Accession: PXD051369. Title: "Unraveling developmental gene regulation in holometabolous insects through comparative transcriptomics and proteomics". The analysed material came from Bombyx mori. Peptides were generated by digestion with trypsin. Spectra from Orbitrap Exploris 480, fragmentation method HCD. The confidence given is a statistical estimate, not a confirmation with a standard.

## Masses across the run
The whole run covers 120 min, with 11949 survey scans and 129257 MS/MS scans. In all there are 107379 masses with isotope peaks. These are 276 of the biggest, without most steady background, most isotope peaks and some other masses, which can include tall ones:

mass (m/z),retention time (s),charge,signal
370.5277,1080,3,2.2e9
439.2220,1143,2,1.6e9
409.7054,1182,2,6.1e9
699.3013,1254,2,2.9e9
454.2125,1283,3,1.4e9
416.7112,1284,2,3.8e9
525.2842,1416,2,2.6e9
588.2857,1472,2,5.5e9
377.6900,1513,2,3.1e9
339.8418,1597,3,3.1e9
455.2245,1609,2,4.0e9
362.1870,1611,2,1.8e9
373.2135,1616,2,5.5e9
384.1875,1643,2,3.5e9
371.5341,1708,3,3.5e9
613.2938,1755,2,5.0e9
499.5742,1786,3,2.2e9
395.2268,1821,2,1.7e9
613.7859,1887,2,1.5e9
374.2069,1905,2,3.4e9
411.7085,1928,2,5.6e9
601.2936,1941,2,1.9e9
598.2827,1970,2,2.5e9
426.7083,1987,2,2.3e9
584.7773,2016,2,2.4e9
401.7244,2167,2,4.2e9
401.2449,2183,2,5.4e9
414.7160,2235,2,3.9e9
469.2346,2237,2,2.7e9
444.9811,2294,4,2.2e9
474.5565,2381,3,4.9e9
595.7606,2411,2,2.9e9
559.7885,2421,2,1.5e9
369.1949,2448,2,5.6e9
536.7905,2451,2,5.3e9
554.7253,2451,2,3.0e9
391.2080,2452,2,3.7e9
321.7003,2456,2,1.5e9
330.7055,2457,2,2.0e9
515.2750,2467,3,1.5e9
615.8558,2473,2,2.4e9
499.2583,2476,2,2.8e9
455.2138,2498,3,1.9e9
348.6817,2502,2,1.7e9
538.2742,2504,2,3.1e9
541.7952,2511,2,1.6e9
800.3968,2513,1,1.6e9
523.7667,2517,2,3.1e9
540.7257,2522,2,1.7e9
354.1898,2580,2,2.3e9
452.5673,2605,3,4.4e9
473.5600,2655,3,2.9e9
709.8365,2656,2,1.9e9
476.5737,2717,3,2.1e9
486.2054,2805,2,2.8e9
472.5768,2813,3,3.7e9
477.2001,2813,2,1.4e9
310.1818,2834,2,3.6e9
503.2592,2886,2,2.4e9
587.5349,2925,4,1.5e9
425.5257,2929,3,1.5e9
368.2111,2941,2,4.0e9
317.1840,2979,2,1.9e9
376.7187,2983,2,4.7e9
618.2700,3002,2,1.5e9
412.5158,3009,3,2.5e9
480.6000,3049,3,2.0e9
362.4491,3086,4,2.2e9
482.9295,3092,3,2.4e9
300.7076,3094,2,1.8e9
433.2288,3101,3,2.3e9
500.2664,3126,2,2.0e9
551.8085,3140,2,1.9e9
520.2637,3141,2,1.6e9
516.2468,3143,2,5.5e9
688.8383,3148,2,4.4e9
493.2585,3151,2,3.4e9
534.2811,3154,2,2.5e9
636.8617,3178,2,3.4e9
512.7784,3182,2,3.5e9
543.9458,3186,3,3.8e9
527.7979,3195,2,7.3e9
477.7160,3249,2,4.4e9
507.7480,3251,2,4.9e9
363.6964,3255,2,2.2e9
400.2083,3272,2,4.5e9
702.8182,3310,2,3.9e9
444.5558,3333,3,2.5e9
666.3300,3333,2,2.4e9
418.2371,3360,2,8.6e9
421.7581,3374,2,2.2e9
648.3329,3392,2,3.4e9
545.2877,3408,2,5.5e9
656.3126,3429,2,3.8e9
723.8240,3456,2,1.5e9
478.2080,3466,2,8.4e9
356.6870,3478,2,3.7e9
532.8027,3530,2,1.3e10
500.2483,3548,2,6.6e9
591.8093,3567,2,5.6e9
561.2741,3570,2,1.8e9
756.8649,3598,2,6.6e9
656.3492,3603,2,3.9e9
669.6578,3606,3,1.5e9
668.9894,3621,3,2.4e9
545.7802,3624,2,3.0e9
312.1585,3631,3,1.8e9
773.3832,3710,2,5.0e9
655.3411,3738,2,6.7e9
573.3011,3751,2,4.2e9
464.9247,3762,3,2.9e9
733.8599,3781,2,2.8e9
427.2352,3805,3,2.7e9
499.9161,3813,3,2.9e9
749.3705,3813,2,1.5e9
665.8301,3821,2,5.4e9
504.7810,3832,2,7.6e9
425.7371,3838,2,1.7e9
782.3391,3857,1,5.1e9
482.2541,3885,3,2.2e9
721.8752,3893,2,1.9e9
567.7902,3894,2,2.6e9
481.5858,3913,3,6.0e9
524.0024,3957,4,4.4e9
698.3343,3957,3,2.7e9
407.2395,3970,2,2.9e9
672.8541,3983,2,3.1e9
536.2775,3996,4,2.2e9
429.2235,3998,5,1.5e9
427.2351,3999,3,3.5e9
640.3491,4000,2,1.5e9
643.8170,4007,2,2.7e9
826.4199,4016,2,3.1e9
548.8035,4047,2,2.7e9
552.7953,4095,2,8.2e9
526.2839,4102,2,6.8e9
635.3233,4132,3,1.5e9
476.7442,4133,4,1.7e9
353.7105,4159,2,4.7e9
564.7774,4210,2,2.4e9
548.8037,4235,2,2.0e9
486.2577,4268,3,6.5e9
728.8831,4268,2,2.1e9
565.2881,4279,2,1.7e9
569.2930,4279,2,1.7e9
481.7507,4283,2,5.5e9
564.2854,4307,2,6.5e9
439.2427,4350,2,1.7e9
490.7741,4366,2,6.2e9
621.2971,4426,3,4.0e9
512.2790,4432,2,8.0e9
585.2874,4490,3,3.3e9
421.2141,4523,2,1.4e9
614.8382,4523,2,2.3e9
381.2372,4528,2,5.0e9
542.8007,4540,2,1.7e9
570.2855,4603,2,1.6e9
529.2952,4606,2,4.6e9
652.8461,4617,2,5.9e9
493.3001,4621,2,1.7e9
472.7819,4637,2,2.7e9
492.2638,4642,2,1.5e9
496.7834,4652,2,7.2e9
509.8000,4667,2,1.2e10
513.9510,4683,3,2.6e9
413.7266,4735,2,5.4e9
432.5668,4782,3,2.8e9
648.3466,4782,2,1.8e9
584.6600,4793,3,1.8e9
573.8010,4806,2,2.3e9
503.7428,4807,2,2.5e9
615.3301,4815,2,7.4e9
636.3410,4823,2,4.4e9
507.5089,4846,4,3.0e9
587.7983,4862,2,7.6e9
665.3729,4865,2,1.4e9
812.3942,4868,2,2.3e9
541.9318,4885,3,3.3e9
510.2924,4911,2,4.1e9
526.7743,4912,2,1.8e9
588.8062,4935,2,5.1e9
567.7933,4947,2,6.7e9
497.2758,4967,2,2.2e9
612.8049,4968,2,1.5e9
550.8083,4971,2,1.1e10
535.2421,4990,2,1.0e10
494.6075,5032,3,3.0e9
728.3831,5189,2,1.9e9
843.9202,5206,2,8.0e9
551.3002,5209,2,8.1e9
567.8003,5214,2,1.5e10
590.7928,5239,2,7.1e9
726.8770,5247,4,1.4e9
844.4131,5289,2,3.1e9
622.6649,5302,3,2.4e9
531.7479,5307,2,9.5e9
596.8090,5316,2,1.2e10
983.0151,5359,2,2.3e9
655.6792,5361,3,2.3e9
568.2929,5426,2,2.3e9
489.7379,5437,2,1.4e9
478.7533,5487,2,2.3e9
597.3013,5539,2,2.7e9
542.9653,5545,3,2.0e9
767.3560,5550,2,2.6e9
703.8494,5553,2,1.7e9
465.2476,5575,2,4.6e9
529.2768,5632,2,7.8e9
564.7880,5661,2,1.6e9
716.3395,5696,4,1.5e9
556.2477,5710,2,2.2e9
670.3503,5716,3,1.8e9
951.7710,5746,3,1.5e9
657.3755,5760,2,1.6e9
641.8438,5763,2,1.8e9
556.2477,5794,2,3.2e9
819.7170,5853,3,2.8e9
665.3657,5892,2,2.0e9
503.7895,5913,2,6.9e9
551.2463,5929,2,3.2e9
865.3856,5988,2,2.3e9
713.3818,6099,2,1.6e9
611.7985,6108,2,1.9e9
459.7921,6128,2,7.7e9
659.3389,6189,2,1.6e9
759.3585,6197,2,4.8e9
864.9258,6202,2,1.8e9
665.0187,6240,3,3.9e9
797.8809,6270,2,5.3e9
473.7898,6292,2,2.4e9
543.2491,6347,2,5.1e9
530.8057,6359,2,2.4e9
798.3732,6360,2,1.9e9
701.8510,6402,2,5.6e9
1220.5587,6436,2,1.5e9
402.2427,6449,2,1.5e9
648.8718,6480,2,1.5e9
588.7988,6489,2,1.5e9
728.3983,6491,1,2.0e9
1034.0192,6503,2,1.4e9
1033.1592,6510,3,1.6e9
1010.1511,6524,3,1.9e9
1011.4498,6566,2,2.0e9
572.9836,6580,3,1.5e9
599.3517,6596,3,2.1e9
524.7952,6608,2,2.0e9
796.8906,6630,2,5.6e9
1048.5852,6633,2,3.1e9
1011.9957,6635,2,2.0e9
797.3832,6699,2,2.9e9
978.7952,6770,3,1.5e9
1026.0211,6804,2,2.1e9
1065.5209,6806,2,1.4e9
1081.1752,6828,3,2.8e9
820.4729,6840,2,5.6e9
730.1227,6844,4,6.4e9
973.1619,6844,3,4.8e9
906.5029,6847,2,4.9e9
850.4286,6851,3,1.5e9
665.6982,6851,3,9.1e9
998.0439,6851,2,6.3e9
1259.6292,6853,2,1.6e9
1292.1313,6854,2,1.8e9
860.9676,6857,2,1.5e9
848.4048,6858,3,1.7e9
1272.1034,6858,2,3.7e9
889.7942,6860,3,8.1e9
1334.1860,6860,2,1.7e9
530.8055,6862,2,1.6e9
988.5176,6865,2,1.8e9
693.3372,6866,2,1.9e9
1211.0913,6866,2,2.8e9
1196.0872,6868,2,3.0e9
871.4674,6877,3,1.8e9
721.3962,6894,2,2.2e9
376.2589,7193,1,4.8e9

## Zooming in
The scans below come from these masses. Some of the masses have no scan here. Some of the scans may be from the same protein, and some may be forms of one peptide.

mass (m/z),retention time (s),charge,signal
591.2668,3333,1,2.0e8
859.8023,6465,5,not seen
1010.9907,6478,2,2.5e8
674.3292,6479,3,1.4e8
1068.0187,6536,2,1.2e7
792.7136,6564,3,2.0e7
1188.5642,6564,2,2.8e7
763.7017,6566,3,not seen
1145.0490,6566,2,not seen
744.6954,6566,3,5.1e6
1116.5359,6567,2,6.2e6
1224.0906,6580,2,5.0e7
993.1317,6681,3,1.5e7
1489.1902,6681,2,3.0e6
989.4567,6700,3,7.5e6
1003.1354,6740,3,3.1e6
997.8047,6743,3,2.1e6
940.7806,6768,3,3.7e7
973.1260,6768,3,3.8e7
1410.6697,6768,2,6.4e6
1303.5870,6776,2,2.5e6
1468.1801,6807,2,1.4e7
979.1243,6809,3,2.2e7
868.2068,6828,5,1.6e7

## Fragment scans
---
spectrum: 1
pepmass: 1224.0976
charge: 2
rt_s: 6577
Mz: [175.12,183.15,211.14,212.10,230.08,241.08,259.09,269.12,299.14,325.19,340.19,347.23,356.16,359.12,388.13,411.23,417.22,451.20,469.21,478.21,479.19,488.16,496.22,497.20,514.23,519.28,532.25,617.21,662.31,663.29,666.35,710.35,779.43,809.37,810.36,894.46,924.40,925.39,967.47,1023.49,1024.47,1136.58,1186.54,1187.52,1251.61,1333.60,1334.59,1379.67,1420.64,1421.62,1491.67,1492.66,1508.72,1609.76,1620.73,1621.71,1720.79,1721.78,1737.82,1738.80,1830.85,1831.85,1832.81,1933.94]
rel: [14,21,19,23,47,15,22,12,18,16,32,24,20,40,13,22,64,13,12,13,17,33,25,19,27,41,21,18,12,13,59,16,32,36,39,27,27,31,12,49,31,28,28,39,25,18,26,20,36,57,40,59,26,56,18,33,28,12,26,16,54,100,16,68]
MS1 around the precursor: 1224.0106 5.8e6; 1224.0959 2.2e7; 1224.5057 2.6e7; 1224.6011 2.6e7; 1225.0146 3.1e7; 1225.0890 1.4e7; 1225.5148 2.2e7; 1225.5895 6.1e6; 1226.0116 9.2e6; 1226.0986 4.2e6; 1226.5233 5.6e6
Rank 1: ASGPNSPVQTEQDIEDIFGDSLK (highly likely, 90%)
Protein: Egg-specific protein (693022, Q17219)
Interpreted peaks:
internal GPN: 269.12
internal PNS: 299.14
internal PVQ: 325.19
y3: 347.23
internal SGPN: 356.16
b6-H2O: 496.22
b6-NH3: 497.20
b6: 514.23
y5: 519.28
y6: 666.35
b8: 710.35
y7: 779.43
y8: 894.46
y17++: 967.47
y10: 1136.58
y11: 1251.61
y12: 1379.67
y13-NH3: 1491.67
y13: 1508.72
y14: 1609.76
y15-NH3: 1720.79
y15: 1737.82
y17: 1933.94

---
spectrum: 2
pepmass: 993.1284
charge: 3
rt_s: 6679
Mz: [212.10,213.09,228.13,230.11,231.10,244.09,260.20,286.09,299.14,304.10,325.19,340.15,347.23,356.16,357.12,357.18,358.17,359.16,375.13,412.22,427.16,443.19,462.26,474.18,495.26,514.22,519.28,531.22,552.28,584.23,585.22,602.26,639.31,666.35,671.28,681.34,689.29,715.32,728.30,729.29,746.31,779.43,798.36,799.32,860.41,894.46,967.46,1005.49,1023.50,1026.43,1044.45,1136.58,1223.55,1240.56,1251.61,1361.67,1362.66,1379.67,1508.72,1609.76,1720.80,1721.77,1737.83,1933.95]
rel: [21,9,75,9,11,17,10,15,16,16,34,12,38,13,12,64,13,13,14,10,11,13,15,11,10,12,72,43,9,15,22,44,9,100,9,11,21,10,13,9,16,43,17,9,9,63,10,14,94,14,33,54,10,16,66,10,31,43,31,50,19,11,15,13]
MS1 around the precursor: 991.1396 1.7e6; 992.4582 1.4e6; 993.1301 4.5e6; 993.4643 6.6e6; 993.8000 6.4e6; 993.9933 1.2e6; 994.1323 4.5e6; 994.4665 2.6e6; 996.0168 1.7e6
Rank 1: none found

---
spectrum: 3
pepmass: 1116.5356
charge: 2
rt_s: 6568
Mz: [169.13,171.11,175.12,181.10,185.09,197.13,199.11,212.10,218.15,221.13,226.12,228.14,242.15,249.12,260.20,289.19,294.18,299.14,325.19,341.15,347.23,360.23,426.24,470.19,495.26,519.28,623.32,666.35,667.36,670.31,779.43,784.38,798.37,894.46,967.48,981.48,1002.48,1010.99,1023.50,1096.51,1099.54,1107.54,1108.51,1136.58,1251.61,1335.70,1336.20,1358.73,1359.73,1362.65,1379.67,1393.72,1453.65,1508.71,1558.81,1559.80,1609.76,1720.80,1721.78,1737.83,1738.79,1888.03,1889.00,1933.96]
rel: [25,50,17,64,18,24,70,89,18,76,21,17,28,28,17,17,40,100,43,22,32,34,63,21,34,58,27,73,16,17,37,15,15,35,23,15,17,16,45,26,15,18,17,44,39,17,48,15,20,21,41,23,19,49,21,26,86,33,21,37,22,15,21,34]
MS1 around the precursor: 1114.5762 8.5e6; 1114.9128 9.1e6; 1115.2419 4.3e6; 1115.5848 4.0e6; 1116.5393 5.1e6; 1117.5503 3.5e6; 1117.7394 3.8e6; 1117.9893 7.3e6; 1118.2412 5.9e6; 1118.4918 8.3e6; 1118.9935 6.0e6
Compared with scan 1, this peptide measures about 215.12 Da lighter. The peaks in common include that scan's y10, y11, y12, y13, y14, y15, y17 and y17++.
Rank 1: PNSPVQTEQDIEDIFGDSLK (almost certain, 99%)
Protein: Egg-specific protein (693022, Q17219)
Interpreted peaks:
internal PV-CO: 169.13
internal SP: 185.09
internal PV: 197.13
b2: 212.10
internal VQ: 228.14
y2: 260.20
b3: 299.14
internal PVQ: 325.19
y3: 347.23
internal PVQT: 426.24
b5: 495.26
y5: 519.28
b6: 623.32
y6: 666.35
y7: 779.43
y8: 894.46
y17++: 967.48
y18-NH3++: 1002.48
y18++: 1010.99
y9: 1023.50
prec-H2O++: 1107.54
y10: 1136.58
y11: 1251.61
y12-NH3: 1362.65
y12: 1379.67
b13: 1453.65
y13: 1508.71
y14: 1609.76
y15-NH3: 1720.80
y15: 1737.83
y17: 1933.96

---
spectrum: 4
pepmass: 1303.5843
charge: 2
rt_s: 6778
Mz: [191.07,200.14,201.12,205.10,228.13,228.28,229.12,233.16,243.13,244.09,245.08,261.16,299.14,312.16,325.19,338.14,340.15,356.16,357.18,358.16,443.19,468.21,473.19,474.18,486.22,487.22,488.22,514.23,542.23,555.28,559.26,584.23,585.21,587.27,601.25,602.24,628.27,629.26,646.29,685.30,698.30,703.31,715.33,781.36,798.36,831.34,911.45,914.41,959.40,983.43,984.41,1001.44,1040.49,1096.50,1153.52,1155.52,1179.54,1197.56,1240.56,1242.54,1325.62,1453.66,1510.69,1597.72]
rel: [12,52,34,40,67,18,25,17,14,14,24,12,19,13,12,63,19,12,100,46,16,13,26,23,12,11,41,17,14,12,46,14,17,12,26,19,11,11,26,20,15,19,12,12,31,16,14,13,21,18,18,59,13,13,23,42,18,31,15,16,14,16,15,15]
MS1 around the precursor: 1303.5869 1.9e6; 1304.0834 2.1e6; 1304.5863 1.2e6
Rank 1: NIEMASGPNSPVQTEQDIEDIFGD (almost certain, 99%)
Protein: Egg-specific protein (693022, Q17219)
Interpreted peaks:
y2: 191.07
a2: 200.14
internal FG: 205.10
b2: 228.13
internal IF-CO: 233.16
internal IE: 243.13
internal QD: 244.09
internal ED: 245.08
internal IF: 261.16
internal PNS: 299.14
internal PVQ: 325.19
y3: 338.14
b3-NH3: 340.15
internal SGPN: 356.16
b3: 357.18
internal DIE: 358.16
internal DIED: 473.19
internal TEQD: 474.18
internal EQDI: 486.22
internal QTEQ: 487.22
b4: 488.22
b5-NH3: 542.23
b5: 559.26
b6-H2O: 628.27
b6-NH3: 629.26
b6: 646.29
b7-H2O: 685.30
b7: 703.31
b9: 914.41
b10-H2O: 983.43
b10-NH3: 984.41
b10: 1001.44
b12-H2O: 1179.54
b12: 1197.56
b13: 1325.62

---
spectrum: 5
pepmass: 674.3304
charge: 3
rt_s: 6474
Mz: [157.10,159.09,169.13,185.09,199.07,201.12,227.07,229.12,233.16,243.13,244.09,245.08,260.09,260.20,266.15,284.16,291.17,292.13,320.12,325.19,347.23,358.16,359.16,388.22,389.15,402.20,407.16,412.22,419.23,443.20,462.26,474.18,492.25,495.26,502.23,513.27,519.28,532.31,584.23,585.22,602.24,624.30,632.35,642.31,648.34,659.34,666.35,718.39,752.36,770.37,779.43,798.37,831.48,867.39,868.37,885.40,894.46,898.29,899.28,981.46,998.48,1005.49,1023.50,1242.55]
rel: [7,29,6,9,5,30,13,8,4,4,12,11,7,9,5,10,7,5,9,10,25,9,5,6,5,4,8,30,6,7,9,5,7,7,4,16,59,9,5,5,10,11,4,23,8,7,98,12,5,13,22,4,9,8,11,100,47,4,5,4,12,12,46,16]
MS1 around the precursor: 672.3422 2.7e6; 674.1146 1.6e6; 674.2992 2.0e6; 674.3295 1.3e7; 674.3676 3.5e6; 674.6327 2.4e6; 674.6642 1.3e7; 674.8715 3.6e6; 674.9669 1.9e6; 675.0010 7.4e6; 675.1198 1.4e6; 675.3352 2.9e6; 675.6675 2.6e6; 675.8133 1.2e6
Compared with scan 3, the neutral mass is about 211.09 Da lighter. Recurring here: scan 3's y2, y3, y5, y6, y7, y8 and y9. Shifted by that mass: that scan's b5 to 284.16 (b3 here), b6 to 412.22 (b4 here), b13 to 1242.55 (b11 here).
Rank 1: SPVQTEQDIEDIFGDSLK (highly likely, 95%)
Protein: Egg-specific protein (693022, Q17219)
Interpreted peaks:
a2: 157.10
b2: 185.09
internal SL: 201.12
internal ED-H2O: 227.07
internal DI: 229.12
internal IE: 243.13
internal QD: 244.09
internal ED: 245.08
internal GDS: 260.09
y2: 260.20
b3-H2O: 266.15
b3: 284.16
internal FGD: 320.12
internal PVQ: 325.19
y3: 347.23
internal DIE: 358.16
internal QTE: 359.16
internal FGDS: 407.16
b4: 412.22
y4: 462.26
internal TEQD: 474.18
b5-H2O: 495.26
b5: 513.27
y5: 519.28
b6-H2O: 624.30
b6: 642.31
y6-H2O: 648.34
y6: 666.35
b7-H2O: 752.36
b7: 770.37
y7: 779.43
b8-H2O: 867.39
b8-NH3: 868.37
b8: 885.40
y8: 894.46
b9-NH3: 981.46
b9: 998.48
y9-H2O: 1005.49
y9: 1023.50
b11: 1242.55

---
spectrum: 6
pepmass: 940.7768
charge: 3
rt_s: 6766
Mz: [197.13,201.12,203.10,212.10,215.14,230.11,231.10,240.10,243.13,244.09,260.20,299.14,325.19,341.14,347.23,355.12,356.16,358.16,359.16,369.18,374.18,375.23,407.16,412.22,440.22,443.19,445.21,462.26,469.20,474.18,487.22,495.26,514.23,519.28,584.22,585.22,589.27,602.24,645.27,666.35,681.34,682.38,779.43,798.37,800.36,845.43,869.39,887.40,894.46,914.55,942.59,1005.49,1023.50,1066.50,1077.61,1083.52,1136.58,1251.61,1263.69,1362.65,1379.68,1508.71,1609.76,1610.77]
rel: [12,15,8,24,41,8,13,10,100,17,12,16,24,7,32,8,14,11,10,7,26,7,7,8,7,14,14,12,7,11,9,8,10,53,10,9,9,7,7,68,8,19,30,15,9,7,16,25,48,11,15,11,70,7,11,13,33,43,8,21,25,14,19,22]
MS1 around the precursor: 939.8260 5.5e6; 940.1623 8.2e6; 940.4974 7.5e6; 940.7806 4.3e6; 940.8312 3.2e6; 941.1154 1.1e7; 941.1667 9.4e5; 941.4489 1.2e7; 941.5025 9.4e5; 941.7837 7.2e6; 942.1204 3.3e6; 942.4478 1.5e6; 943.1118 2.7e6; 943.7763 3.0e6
Relative to scan 1, the neutral mass is about 373.13 Da heavier. Shared peaks include that scan's y6, y7, y8, y10, y11, y12, y13 and y14.
Rank 1: IEMASGPNSPVQTEQDIEDIFGDSLK (almost certain, 99%)
Protein: Egg-specific protein (693022, Q17219)
Interpreted peaks:
internal PV: 197.13
internal SL: 201.12
internal TE-CO: 203.10
internal PN: 212.10
a2: 215.14
internal QT: 230.11
internal TE: 231.10
b2: 243.13
internal QD: 244.09
y2: 260.20
internal PNS: 299.14
internal PVQ: 325.19
internal QTE-H2O: 341.14
y3: 347.23
internal SGPN: 356.16
internal DIE: 358.16
internal QTE: 359.16
b3: 374.18
internal FGDS: 407.16
internal SPVQ: 412.22
b4: 445.21
y4: 462.26
b5-H2O: 514.23
y5: 519.28
b6: 589.27
y6: 666.35
y12-H2O++: 681.34
y7: 779.43
b8: 800.36
b9-H2O: 869.39
b9: 887.40
y8: 894.46
y9-H2O: 1005.49
y9: 1023.50
b11-NH3: 1066.50
b11: 1083.52
y10: 1136.58
y11: 1251.61
y12-NH3: 1362.65
y12: 1379.68
y13: 1508.71
y14: 1609.76
y14 M+1: 1610.77

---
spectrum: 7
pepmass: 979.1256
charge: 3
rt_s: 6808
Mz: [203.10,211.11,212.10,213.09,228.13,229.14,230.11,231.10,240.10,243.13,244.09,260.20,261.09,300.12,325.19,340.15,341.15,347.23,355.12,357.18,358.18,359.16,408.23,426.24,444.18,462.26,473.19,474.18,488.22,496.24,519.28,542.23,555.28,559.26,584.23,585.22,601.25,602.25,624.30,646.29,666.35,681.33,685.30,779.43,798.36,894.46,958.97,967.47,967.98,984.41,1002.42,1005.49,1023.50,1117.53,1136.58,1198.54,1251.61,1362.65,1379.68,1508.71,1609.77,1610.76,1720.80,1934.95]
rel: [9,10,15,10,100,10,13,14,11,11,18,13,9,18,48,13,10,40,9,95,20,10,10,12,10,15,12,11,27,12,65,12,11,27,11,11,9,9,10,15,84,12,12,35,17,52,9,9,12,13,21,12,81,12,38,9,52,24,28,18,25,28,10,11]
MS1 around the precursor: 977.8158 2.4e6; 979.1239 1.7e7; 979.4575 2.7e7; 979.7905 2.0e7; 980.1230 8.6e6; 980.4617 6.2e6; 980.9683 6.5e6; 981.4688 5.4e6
Relative to scan 6, this peptide measures about 115.05 Da heavier. Shared peaks include scan 6's y7, y8, y9, y10, y11, y12, y13 and y14. Moved by the same mass: that scan's b9 to 1002.42 (b10 here), b11 to 1198.54 (b12 here).
Rank 1: NIEMASGPN[Deamidated]SPVQTEQDIEDIFGDSLK (highly likely, 95%)
Protein: Egg-specific protein (693022, Q17219)
Interpreted peaks:
internal TE-CO: 203.10
b2-NH3: 211.11
internal QT-H2O: 212.10
internal PN[Deamidated]: 213.09
b2: 228.13
internal QT: 230.11
internal TE: 231.10
internal IE: 243.13
internal QD: 244.09
y2: 260.20
internal EM: 261.09
internal PN[Deamidated]S: 300.12
internal PVQ: 325.19
b3-NH3: 340.15
internal QTE-H2O: 341.15
y3: 347.23
b3: 357.18
internal QTE: 359.16
internal PVQT: 426.24
y4: 462.26
internal PN[Deamidated]SPV: 496.24
y5: 519.28
b5-NH3: 542.23
internal PVQTE: 555.28
b5: 559.26
internal PN[Deamidated]SPVQ: 624.30
b6: 646.29
y6: 666.35
y12-H2O++: 681.33
b7-H2O: 685.30
y7: 779.43
y8: 894.46
y17-NH3++: 958.97
y17++: 967.47
y17++ M+1: 967.98
b10-H2O: 984.41
b10: 1002.42
y9-H2O: 1005.49
y9: 1023.50
y10: 1136.58
b12: 1198.54
y11: 1251.61
y12-NH3: 1362.65
y12: 1379.68
y13: 1508.71
y14: 1609.77
y14 M+1: 1610.76
y15-NH3: 1720.80

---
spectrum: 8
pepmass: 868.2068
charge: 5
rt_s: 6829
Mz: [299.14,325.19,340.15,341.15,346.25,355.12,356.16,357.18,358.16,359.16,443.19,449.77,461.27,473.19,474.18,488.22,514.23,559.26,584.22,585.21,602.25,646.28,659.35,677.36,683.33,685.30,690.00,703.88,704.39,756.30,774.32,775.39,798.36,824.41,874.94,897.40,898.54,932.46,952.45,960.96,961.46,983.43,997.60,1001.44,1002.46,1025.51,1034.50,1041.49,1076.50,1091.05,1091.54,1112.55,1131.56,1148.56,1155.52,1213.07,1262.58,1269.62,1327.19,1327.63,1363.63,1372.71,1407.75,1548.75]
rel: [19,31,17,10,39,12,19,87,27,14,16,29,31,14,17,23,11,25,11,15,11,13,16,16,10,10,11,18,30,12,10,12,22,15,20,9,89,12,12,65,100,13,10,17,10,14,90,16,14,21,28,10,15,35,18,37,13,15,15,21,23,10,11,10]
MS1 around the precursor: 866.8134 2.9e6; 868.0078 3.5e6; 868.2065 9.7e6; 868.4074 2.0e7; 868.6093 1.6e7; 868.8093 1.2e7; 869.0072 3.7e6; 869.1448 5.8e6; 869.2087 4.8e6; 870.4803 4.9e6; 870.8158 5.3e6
Rank 1: NIEMASGPNSPVQTEQDIEDIFGDSLK[Carboxymethyl]TWDHFTDDAKK (less likely, 25%); else other (more likely than not, 75%)
Protein: Egg-specific protein (693022, Q17219), if the peptide is right
Interpreted peaks:
internal PNS: 299.14
internal PVQ: 325.19
b3-NH3: 340.15
internal QTE-H2O: 341.15
y3: 346.25
internal SGPN: 356.16
b3: 357.18
internal DIE: 358.16
internal QTE: 359.16
y4: 461.27
internal DIED: 473.19
internal TEQD: 474.18
b4: 488.22
b5: 559.26
b6: 646.28
y6: 677.36
internal PVQTEQ: 683.33
b7-H2O: 685.30
y7: 824.41
y16-H2O++: 952.45
y8: 961.46
b10-H2O: 983.43
b10: 1001.44
y9: 1076.50
y18++: 1091.54
y10: 1262.58
y22++: 1327.63
y11: 1363.63

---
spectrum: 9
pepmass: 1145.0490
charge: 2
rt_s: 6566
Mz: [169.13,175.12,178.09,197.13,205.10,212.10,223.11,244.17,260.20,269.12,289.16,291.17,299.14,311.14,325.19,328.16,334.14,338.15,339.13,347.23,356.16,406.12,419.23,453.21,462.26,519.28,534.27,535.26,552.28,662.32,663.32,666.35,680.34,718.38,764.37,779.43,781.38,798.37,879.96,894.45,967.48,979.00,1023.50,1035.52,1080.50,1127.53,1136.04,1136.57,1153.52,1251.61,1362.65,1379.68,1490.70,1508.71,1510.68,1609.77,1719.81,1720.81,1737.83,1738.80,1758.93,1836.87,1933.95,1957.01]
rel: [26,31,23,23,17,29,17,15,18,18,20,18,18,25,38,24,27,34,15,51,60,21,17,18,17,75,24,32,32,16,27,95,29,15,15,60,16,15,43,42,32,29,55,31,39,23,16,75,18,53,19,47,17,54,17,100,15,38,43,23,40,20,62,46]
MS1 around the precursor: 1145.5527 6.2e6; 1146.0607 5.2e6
Against scan 3, this peptide measures about 57.03 Da heavier. Recurring here: scan 3's y10, y11, y12, y13, y14, y15, y17 and y17++. Moved by the same mass: that scan's b2 to 269.12 (b3 here), b3 to 356.16 (b4 here), b5 to 552.28 (b6 here), b6 to 680.34 (b7 here), b13 to 1510.68 (b14 here).
Rank 1: GPNSPVQTEQDIEDIFGDSLK (almost certain, 99%)
Protein: Egg-specific protein (693022, Q17219)
Interpreted peaks:
internal PV-CO: 169.13
internal PV: 197.13
internal FG: 205.10
internal PN: 212.10
y2: 260.20
b3: 269.12
internal PNS: 299.14
internal PVQ: 325.19
a4: 328.16
b4-H2O: 338.15
b4-NH3: 339.13
y3: 347.23
b4: 356.16
b5: 453.21
y4: 462.26
y5: 519.28
b6-H2O: 534.27
b6-NH3: 535.26
b6: 552.28
b7-H2O: 662.32
b7-NH3: 663.32
y6: 666.35
b7: 680.34
b8-NH3: 764.37
y7: 779.43
b8: 781.38
y8: 894.45
y17++: 967.48
y9: 1023.50
prec-H2O++: 1136.04
y10: 1136.57
b11: 1153.52
y11: 1251.61
y12-NH3: 1362.65
y12: 1379.68
y13-H2O: 1490.70
y13: 1508.71
b14: 1510.68
y14: 1609.77
y15-H2O: 1719.81
y15-NH3: 1720.81
y15: 1737.83
y16: 1836.87
y17: 1933.95

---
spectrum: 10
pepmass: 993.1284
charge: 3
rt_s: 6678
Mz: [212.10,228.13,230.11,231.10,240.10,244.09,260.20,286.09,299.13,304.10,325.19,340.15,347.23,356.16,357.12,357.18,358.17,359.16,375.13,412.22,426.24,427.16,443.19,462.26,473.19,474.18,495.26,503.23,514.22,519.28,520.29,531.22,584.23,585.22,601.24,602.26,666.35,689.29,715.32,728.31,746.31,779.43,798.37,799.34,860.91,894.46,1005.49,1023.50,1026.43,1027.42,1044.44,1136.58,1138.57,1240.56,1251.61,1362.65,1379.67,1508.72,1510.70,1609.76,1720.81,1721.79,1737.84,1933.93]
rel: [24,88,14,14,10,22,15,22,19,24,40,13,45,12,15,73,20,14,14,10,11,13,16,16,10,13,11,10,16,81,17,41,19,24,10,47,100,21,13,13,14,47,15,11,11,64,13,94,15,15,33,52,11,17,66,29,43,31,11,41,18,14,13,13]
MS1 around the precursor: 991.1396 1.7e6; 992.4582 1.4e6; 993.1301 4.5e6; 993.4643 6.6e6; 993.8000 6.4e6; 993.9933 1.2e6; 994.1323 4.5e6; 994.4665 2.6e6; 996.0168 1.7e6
Rank 1: unidentified

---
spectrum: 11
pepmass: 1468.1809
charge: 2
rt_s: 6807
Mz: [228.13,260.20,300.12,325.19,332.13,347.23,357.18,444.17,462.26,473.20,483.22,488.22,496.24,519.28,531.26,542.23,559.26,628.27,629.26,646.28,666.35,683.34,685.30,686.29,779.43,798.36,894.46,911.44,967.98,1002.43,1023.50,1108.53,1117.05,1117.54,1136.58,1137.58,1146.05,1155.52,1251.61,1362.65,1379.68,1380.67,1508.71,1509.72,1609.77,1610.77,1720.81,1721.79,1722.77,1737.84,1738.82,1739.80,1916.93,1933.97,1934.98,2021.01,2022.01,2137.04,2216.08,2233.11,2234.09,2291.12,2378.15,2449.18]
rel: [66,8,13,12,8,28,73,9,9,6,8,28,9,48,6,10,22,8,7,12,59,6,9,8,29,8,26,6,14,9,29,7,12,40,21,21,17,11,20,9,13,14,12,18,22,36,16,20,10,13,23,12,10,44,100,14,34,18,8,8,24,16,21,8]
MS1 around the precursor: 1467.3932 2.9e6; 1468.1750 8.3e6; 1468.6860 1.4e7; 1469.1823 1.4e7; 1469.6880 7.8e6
The same neutral mass as scan 7, in a different charge state and at about the same time. The peaks in common include that scan's y7, y8, y9, y10, y11, y12, y13 and y14.
Rank 1: NIEMASGPN[Deamidated]SPVQTEQDIEDIFGDSLK (highly likely, 90%)
Protein: Egg-specific protein (693022, Q17219)
Interpreted peaks:
b2: 228.13
y2: 260.20
internal PN[Deamidated]S: 300.12
internal PVQ: 325.19
internal EMA: 332.13
y3: 347.23
b3: 357.18
y4: 462.26
b4: 488.22
internal PN[Deamidated]SPV: 496.24
y5: 519.28
a5: 531.26
b5-NH3: 542.23
b5: 559.26
b6-H2O: 628.27
b6-NH3: 629.26
b6: 646.28
y6: 666.35
internal PVQTEQ: 683.34
b7-H2O: 685.30
y7: 779.43
y8: 894.46
b10: 1002.43
y9: 1023.50
y20-NH3++: 1108.53
y10: 1136.58
y10 M+1: 1137.58
y11: 1251.61
y12-NH3: 1362.65
y12: 1379.68
y12 M+1: 1380.67
y13: 1508.71
y13 M+1: 1509.72
y14: 1609.77
y14 M+1: 1610.77
y15-NH3: 1720.81
y17-NH3: 1916.93

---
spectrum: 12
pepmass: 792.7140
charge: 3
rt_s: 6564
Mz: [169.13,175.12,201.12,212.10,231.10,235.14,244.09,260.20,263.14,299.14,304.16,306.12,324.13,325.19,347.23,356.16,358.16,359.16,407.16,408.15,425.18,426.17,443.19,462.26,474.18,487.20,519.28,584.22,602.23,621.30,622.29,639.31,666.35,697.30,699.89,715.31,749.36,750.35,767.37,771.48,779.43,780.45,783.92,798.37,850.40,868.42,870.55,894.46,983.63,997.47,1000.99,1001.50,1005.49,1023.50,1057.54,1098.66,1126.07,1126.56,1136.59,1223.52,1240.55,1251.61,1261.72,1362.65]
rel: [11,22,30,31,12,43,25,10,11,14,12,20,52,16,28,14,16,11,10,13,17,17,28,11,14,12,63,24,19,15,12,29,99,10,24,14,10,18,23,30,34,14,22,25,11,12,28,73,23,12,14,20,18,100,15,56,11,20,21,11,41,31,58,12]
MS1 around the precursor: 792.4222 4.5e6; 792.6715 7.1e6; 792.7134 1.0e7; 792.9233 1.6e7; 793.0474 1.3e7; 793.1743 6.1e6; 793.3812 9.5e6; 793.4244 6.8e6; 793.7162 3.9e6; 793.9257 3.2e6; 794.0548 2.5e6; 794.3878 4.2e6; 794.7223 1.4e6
Relative to scan 1, the neutral mass is about 71.06 Da lighter. The peaks in common include scan 1's y3, y5, y6, y7, y8, y10 and y11.
Rank 1: SGPNSPVQTEQDIEDIFGDSLK (almost certain, 99%)
Protein: Egg-specific protein (693022, Q17219)
Interpreted peaks:
internal SL: 201.12
internal PN: 212.10
internal TE: 231.10
internal QD: 244.09
y2: 260.20
internal PNS: 299.14
internal PVQ: 325.19
y3: 347.23
b4: 356.16
internal DIE: 358.16
internal QTE: 359.16
b5-H2O: 425.18
b5-NH3: 426.17
b5: 443.19
y4: 462.26
internal TEQD: 474.18
y5: 519.28
b7-H2O: 621.30
b7-NH3: 622.29
b7: 639.31
y6: 666.35
b8-H2O: 749.36
b8-NH3: 750.35
b8: 767.37
y7: 779.43
b9-H2O: 850.40
b9: 868.42
y8: 894.46
b10: 997.47
y9-H2O: 1005.49
y9: 1023.50
y10: 1136.59
b12-NH3: 1223.52
b12: 1240.55
y11: 1251.61
y12-NH3: 1362.65

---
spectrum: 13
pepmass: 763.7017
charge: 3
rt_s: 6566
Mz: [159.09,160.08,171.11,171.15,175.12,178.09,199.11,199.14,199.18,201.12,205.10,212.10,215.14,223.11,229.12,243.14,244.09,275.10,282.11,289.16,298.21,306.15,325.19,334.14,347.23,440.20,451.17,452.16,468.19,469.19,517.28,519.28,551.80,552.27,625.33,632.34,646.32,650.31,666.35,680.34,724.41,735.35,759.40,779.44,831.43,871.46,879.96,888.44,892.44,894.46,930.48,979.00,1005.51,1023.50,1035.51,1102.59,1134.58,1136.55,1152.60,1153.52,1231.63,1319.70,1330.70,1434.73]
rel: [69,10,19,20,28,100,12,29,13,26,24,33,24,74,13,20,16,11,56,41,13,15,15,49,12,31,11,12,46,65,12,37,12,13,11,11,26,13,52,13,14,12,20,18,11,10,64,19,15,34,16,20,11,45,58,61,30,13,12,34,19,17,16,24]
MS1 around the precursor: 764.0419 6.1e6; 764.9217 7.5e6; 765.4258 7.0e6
The same neutral mass as scan 9, in a different charge state and at about the same time. Recurring here: scan 9's b7, b11, y3, y5, y6, y7, y8 and y9.
Rank 1: GPNSPVQTEQDIEDIFGDSLK (highly likely, 90%)
Protein: Egg-specific protein (693022, Q17219)
Interpreted peaks:
y3: 347.23
y5: 519.28
b6: 552.27
y6: 666.35
b7: 680.34
y7: 779.44
y8: 894.46
y9: 1023.50
b11: 1153.52

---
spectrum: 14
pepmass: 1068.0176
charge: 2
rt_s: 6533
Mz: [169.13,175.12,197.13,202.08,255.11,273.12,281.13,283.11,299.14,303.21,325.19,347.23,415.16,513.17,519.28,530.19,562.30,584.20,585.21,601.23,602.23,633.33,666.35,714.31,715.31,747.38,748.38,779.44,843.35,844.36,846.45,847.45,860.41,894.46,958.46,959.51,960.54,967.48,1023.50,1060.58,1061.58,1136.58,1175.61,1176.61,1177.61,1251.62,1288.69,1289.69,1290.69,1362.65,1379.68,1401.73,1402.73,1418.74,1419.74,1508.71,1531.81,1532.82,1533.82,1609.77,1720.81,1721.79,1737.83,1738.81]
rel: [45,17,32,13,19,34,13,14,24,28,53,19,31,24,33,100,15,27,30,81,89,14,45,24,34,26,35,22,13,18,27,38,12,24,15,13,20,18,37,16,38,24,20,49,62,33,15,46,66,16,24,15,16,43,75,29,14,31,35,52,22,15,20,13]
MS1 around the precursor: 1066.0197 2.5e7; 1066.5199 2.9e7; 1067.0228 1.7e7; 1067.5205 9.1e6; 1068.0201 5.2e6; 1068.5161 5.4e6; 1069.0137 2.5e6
Compared with scan 3, the neutral mass is about 97.04 Da lighter. Shared peaks include that scan's y9, y10, y11, y12, y13, y14, y15 and y17++.
Rank 1: NSPVQTEQDIEDIFGDSLK (highly likely, 90%)
Protein: Egg-specific protein (693022, Q17219)
Interpreted peaks:
b2: 202.08
b3-H2O: 281.13
b3: 299.14
internal PVQ: 325.19
y3: 347.23
y5: 519.28
y6: 666.35
y7: 779.44
y15-H2O++: 860.41
y8: 894.46
y17-H2O++: 958.46
y17++: 967.48
y9: 1023.50
y10: 1136.58
y11: 1251.62
y12-NH3: 1362.65
y12: 1379.68
y13: 1508.71
y14: 1609.77
y15-NH3: 1720.81
y15: 1737.83

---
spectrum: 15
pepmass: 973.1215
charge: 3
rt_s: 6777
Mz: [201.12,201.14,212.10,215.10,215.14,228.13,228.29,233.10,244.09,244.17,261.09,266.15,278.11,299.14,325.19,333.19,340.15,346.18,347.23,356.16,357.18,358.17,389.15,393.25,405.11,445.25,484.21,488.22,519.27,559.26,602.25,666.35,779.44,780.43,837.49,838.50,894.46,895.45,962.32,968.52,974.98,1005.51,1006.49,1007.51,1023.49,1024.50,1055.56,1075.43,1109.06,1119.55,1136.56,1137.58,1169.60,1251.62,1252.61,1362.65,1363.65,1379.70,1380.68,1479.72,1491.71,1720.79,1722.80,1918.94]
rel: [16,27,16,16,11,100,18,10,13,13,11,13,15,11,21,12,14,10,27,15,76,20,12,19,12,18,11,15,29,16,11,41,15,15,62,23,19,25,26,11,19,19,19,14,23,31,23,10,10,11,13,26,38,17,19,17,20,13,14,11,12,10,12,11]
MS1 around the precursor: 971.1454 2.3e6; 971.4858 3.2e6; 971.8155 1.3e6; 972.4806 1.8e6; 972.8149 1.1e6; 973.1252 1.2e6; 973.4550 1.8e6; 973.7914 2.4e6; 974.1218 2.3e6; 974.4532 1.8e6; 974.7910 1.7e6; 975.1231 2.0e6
Rank 1: NIEMASGPNSPVQTEQ[Ammonia-loss]DIEDIFGDSLK (about even, 45%); else NIEMASGPN[Ammonia-loss]SPVQTEQDIEDIFGDSLK (less likely, 15%); else NIEMASGPNSPVQ[Ammonia-loss]TEQDIEDIFGDSLK (less likely, 10%); else other (less likely, 30%)
The peaks do not settle the modification site.
Protein: Egg-specific protein (693022, Q17219), if the peptide is right
Interpreted peaks, assuming the first:
b2: 228.13
internal PNS: 299.14
internal PVQ: 325.19
b3-NH3: 340.15
y3: 347.23
internal SGPN: 356.16
b3: 357.18
b4: 488.22
y5: 519.27
b5: 559.26
y6: 666.35
y7: 779.44
y8: 894.46
y9-H2O: 1005.51
y9-NH3: 1006.49
y9: 1023.49
y10-NH3: 1119.55
y21++: 1136.56
y11: 1251.62
y12: 1362.65
y12 M+1: 1363.65
y13: 1491.71
y15: 1720.79

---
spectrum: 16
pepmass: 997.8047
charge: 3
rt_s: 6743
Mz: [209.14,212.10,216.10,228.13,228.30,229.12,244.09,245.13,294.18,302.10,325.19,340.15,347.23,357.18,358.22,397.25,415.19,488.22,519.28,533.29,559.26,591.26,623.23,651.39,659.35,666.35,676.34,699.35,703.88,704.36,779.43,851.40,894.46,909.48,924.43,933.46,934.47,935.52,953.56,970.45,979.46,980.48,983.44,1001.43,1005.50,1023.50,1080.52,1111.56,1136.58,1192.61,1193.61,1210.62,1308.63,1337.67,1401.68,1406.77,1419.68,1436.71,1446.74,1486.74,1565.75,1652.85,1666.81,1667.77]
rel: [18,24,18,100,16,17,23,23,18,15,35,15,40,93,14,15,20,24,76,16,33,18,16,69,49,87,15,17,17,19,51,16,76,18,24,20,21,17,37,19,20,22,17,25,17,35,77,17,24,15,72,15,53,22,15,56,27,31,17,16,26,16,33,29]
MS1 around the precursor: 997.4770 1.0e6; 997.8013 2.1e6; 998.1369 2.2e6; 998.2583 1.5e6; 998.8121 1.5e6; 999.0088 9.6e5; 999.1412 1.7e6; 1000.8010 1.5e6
Rank 1: NIEMASGPNSPVQTEQD[Carbamidomethyl]IEDIFGDSLK (about even, 50%); else NIEMASGPNSPVQTEQDIE[Carbamidomethyl]DIFGDSLK (less likely, 25%); else other (less likely, 25%)
The peaks do not settle the modification site.
Protein: Egg-specific protein (693022, Q17219), if the peptide is right
Interpreted peaks, assuming the first:
internal PN: 212.10
internal ASG: 216.10
b2: 228.13
internal DI: 229.12
internal PVQ: 325.19
b3-NH3: 340.15
y3: 347.23
b3: 357.18
internal D[Carbamidomethyl]IE: 415.19
b4: 488.22
y5: 519.28
b5: 559.26
y6: 666.35
y7: 779.43
y8: 894.46
b10-H2O: 983.44
b10: 1001.43
y9-H2O: 1005.50
y9: 1023.50
y10: 1136.58
y11: 1308.63
y12-NH3: 1419.68
y12: 1436.71
y13: 1565.75
y14: 1666.81

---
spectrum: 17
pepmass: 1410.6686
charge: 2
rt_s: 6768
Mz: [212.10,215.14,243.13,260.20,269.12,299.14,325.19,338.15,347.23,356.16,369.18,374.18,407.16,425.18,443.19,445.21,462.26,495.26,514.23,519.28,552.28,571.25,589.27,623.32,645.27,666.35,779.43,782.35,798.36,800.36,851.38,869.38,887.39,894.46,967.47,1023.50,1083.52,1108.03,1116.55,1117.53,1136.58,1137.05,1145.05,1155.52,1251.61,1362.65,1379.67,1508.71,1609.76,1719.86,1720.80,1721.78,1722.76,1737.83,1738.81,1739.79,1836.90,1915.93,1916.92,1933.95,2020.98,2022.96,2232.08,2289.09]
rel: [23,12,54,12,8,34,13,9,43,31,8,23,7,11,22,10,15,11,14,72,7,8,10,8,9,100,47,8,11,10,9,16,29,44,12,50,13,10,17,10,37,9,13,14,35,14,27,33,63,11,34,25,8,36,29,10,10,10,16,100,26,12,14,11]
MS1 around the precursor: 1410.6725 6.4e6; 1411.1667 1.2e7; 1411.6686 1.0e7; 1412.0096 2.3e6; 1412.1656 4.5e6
Same neutral mass as scan 6, at another charge and at about the same time. The peaks in common include that scan's y7, y8, y9, y10, y11, y12, y13 and y14.
Rank 1: IEMASGPNSPVQTEQDIEDIFGDSLK (almost certain, 99%)
Protein: Egg-specific protein (693022, Q17219)
Interpreted peaks:
internal PN: 212.10
a2: 215.14
b2: 243.13
y2: 260.20
internal GPN: 269.12
internal PNS: 299.14
internal PVQ: 325.19
y3: 347.23
internal SGPN: 356.16
b3: 374.18
b4: 445.21
y4: 462.26
internal PNSPV: 495.26
y5: 519.28
b6-H2O: 571.25
b6: 589.27
internal PNSPVQ: 623.32
y6: 666.35
y7: 779.43
b8-H2O: 782.35
b8: 800.36
b9-H2O: 869.38
b9: 887.39
y8: 894.46
y17++: 967.47
y9: 1023.50
b11: 1083.52
y20-NH3++: 1108.03
y20++: 1116.55
y10: 1136.58
y21++: 1145.05
y11: 1251.61
y12-NH3: 1362.65
y12: 1379.67
y13: 1508.71
y14: 1609.76
y15-NH3: 1720.80
y15: 1737.83
y16: 1836.90
y17-H2O: 1915.93
y17-NH3: 1916.92
y17: 1933.95
y18: 2020.98
y20: 2232.08
y21: 2289.09

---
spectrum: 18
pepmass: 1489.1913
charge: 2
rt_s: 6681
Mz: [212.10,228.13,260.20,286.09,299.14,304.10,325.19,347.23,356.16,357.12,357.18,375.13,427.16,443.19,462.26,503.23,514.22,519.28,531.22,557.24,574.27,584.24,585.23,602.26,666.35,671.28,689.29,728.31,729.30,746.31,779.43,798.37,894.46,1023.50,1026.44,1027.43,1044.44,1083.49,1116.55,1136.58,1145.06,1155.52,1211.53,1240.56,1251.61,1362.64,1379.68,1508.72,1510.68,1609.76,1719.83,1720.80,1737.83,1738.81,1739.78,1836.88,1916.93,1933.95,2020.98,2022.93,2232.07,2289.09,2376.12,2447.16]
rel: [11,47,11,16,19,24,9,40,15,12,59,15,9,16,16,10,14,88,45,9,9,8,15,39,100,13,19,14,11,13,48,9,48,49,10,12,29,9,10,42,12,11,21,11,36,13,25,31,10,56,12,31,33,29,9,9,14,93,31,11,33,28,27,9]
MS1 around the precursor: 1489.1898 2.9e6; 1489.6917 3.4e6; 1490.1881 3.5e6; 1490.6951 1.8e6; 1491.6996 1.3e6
Rank 1: none found

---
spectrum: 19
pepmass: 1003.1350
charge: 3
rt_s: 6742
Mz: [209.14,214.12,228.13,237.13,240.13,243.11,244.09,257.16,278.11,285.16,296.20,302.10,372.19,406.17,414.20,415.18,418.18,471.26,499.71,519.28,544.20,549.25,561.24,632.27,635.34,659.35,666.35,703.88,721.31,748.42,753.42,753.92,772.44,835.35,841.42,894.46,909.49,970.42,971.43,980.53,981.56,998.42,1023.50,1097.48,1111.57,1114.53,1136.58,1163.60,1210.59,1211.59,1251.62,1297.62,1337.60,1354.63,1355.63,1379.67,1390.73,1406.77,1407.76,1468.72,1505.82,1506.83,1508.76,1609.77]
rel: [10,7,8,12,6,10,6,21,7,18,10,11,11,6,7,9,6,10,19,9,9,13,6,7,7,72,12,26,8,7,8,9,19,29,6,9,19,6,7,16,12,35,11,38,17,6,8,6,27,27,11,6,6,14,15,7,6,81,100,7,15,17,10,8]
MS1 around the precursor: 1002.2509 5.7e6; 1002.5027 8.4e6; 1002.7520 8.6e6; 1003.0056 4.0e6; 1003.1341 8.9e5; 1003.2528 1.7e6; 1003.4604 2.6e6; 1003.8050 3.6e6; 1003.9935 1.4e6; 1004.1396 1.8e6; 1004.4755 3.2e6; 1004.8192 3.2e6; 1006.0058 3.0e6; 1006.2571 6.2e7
Rank 1: [Carbamidomethyl]-NIEM[Oxidation]ASGPNSPVQTEQDIEDIFGDSLK (less likely, 35%); else other (more likely than not, 65%)
Protein: Egg-specific protein (693022, Q17219), if the peptide is right
Interpreted peaks:
a2: 257.16
b2: 285.16
b3: 414.20
y5: 519.28
b4-NH3: 544.20
b4: 561.24
b5: 632.27
y6: 666.35
y8: 894.46
y9: 1023.50
y10: 1136.58
y11: 1251.62
y24++: 1297.62
y12: 1379.67
y14: 1609.77

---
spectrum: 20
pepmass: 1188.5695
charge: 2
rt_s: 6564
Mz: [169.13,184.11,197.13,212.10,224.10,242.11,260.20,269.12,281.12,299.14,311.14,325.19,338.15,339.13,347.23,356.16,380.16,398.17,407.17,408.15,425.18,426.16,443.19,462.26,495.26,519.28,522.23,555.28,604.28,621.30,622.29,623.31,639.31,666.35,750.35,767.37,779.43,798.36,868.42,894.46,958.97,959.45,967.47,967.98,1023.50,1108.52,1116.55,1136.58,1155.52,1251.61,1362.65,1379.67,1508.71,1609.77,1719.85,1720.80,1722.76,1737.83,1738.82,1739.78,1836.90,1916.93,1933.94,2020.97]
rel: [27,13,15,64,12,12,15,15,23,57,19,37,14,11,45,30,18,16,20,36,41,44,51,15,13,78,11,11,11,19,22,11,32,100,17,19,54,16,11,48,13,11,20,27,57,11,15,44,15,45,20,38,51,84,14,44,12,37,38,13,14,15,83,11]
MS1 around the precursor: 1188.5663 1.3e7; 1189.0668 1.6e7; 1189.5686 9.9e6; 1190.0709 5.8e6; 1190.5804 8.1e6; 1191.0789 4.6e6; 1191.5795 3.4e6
The same neutral mass as scan 12, at another charge and at about the same time. Shared peaks include that scan's y4, y5, y6, y7, y8, y9, y10 and y11.
Rank 1: SGPNSPVQTEQDIEDIFGDSLK (almost certain, 99%)
Protein: Egg-specific protein (693022, Q17219)
Interpreted peaks:
internal PV-CO: 169.13
internal PN-CO: 184.11
internal PV: 197.13
internal PN: 212.10
b3-H2O: 224.10
b3: 242.11
y2: 260.20
internal GPN: 269.12
internal PNS-H2O: 281.12
internal PNS: 299.14
internal PVQ: 325.19
b4-H2O: 338.15
b4-NH3: 339.13
y3: 347.23
b4: 356.16
b5-H2O: 425.18
b5-NH3: 426.16
b5: 443.19
y4: 462.26
internal PNSPV: 495.26
y5: 519.28
b6-H2O: 522.23
internal PVQTE: 555.28
b7-H2O: 621.30
b7-NH3: 622.29
b7: 639.31
y6: 666.35
b8-NH3: 750.35
b8: 767.37
y7: 779.43
b9: 868.42
y8: 894.46
y17-NH3++: 958.97
y17++: 967.47
y17++ M+1: 967.98
y9: 1023.50
y20++: 1116.55
y10: 1136.58
y11: 1251.61
y12-NH3: 1362.65
y12: 1379.67
y13: 1508.71
y14: 1609.77
y15-NH3: 1720.80
y15: 1737.83
y16: 1836.90
y17-NH3: 1916.93
y17: 1933.94
y18: 2020.97

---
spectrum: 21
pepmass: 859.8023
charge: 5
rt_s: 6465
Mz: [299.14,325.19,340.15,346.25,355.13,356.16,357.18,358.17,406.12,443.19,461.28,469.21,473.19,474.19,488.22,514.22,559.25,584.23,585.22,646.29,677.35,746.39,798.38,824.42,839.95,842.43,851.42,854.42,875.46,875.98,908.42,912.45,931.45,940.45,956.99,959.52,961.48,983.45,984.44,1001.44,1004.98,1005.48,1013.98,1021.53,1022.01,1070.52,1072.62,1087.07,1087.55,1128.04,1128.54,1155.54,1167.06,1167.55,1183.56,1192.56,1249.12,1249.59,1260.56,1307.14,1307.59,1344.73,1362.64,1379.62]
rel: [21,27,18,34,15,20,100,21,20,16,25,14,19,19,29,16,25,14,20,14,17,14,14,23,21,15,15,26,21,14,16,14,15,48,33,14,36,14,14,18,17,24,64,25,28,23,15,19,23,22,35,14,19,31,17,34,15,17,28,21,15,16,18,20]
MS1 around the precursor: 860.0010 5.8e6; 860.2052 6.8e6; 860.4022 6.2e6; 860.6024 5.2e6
Rank 1: NIEMASGPNSPVQTEQDIEDIFGDSLKTW[Oxidation]DHFTDDAKK (less likely, 35%); else other (more likely than not, 65%)
Protein: Egg-specific protein (693022, Q17219), if the peptide is right
Interpreted peaks:
internal PNS: 299.14
internal PVQ: 325.19
b3-NH3: 340.15
y3: 346.25
internal SGPN: 356.16
b3: 357.18
y4: 461.28
internal DIED: 473.19
internal TEQD: 474.19
b4: 488.22
b5: 559.25
b6: 646.29
y6: 677.35
y7: 824.42
y14++: 854.42
y16-H2O++: 931.45
y16++: 940.45
y8: 961.48
b10: 1001.44
y17-H2O++: 1004.98
y17-NH3++: 1005.48
y17++: 1013.98
y18++: 1070.52
y19++: 1128.04
y19++ M+1: 1128.54
y20-H2O++: 1183.56
y20++: 1192.56
y10-H2O: 1260.56
y11: 1379.62

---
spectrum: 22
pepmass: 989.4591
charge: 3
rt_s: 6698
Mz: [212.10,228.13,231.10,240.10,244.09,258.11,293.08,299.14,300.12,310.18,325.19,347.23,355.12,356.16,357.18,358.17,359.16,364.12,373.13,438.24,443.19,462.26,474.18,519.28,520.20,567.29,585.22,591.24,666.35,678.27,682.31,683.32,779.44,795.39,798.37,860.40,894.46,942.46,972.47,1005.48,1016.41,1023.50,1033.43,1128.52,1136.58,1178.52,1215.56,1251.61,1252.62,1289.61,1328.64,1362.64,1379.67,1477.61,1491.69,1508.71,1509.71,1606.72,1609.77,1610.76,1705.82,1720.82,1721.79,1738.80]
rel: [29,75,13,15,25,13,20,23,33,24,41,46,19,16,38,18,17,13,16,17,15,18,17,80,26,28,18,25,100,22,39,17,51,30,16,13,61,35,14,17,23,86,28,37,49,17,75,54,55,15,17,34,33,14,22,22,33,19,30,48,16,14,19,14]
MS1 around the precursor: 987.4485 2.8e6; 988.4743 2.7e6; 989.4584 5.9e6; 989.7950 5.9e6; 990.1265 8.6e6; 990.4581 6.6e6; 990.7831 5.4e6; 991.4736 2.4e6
Compared with scan 7, the neutral mass is about 31.00 Da heavier. The peaks in common include scan 7's y7, y8, y9, y10, y11, y12, y13 and y14. Shifted by that mass: that scan's b10 to 1033.43.
Rank 1: NIEM[Dioxidation]ASGPNSPVQTEQDIEDIFGDSLK (highly likely, 85%); else other (less likely, 15%)
Protein: Egg-specific protein (693022, Q17219)
Interpreted peaks:
internal PN: 212.10
b2: 228.13
internal TE: 231.10
internal EQ-H2O: 240.10
internal QD: 244.09
internal EQ: 258.11
internal EM[Dioxidation]: 293.08
internal PNS: 299.14
internal PVQ: 325.19
y3: 347.23
internal SGPN: 356.16
b3: 357.18
internal QTE: 359.16
internal EM[Dioxidation]A: 364.12
y4: 462.26
y5: 519.28
b5: 591.24
y6: 666.35
b6: 678.27
y7: 779.44
y15-H2O++: 860.40
y8: 894.46
b10-NH3: 1016.41
y9: 1023.50
b10: 1033.43
y10: 1136.58
y11: 1251.61
y11 M+1: 1252.62
y12-NH3: 1362.64
y12: 1379.67
y13-NH3: 1491.69
y13: 1508.71
y13 M+1: 1509.71
y14: 1609.77
y14 M+1: 1610.76

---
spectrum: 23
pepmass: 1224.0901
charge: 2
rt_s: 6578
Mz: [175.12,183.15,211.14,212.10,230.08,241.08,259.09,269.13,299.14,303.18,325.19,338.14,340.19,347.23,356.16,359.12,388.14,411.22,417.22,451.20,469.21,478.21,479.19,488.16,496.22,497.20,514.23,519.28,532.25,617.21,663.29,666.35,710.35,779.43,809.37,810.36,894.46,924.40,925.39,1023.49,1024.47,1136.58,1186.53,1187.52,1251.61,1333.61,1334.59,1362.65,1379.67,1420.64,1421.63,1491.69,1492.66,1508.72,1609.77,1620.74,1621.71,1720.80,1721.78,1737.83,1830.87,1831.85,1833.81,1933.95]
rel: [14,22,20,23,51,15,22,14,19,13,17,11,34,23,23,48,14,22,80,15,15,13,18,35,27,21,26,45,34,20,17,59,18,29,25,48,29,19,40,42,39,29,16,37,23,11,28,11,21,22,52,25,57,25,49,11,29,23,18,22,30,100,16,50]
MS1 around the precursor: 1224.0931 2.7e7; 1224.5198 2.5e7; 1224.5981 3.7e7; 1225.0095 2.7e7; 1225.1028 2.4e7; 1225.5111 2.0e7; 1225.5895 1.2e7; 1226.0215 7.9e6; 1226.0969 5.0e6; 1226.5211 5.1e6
The same precursor as scan 1 and at about the same time. The peaks in common include scan 1's y8, y10, y11, y12, y13, y14, y15 and y17.
Rank 1: ASGPNSPVQTEQDIEDIFGDSLK (highly likely, 90%)
Protein: Egg-specific protein (693022, Q17219)
Interpreted peaks:
internal GPN: 269.13
internal PNS: 299.14
internal PVQ: 325.19
y3: 347.23
internal SGPN: 356.16
b6-H2O: 496.22
b6-NH3: 497.20
b6: 514.23
y5: 519.28
y6: 666.35
b8: 710.35
y7: 779.43
y8: 894.46
y9: 1023.49
y10: 1136.58
y11: 1251.61
y12-NH3: 1362.65
y12: 1379.67
y13-NH3: 1491.69
y13: 1508.72
y14: 1609.77
y15-NH3: 1720.80
y15: 1737.83
y17: 1933.95

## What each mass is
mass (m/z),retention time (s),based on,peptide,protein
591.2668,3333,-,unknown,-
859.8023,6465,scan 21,NIEMASGPNSPVQTEQDIEDIFGDSLKTW[Oxidation]DHFTDDAKK (only a guess),"Egg-specific protein (Q17219), if the peptide is right"
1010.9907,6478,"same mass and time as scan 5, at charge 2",SPVQTEQDIEDIFGDSLK,Egg-specific protein (Q17219)
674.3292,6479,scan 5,SPVQTEQDIEDIFGDSLK,Egg-specific protein (Q17219)
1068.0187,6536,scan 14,NSPVQTEQDIEDIFGDSLK,Egg-specific protein (Q17219)
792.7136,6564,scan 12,SGPNSPVQTEQDIEDIFGDSLK,Egg-specific protein (Q17219)
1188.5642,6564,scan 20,SGPNSPVQTEQDIEDIFGDSLK,Egg-specific protein (Q17219)
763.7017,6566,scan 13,GPNSPVQTEQDIEDIFGDSLK,Egg-specific protein (Q17219)
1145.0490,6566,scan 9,GPNSPVQTEQDIEDIFGDSLK,Egg-specific protein (Q17219)
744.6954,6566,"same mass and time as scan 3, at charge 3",PNSPVQTEQDIEDIFGDSLK,Egg-specific protein (Q17219)
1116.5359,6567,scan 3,PNSPVQTEQDIEDIFGDSLK,Egg-specific protein (Q17219)
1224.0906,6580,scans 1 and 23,ASGPNSPVQTEQDIEDIFGDSLK,Egg-specific protein (Q17219)
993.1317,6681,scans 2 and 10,unknown,-
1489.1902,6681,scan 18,unknown,-
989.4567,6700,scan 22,NIEM[Dioxidation]ASGPNSPVQTEQDIEDIFGDSLK,Egg-specific protein (Q17219)
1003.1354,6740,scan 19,[Carbamidomethyl]-NIEM[Oxidation]ASGPNSPVQTEQDIEDIFGDSLK (only a guess),"Egg-specific protein (Q17219), if the peptide is right"
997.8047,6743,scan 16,NIEMASGPNSPVQTEQD[Carbamidomethyl]IEDIFGDSLK (only a guess),"Egg-specific protein (Q17219), if the peptide is right"
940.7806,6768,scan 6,IEMASGPNSPVQTEQDIEDIFGDSLK,Egg-specific protein (Q17219)
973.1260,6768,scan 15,NIEMASGPNSPVQTEQ[Ammonia-loss]DIEDIFGDSLK (only a guess),"Egg-specific protein (Q17219), if the peptide is right"
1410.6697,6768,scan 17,IEMASGPNSPVQTEQDIEDIFGDSLK,Egg-specific protein (Q17219)
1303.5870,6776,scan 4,NIEMASGPNSPVQTEQDIEDIFGD,Egg-specific protein (Q17219)
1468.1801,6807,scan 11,NIEMASGPN[Deamidated]SPVQTEQDIEDIFGDSLK,Egg-specific protein (Q17219)
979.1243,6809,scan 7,NIEMASGPN[Deamidated]SPVQTEQDIEDIFGDSLK,Egg-specific protein (Q17219)
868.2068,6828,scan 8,NIEMASGPNSPVQTEQDIEDIFGDSLK[Carboxymethyl]TWDHFTDDAKK (only a guess),"Egg-specific protein (Q17219), if the peptide is right"

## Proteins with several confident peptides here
- Scans 1, 3, 4, 5, 6, 7, 9, 11, 12, 13, 14, 17, 20, 22 and 23: 9 peptides of Egg-specific protein (693022, Q17219). These scans cover residues 133-159 of its 559 residues. Scans 8, 15, 16, 19 and 21 may belong here too.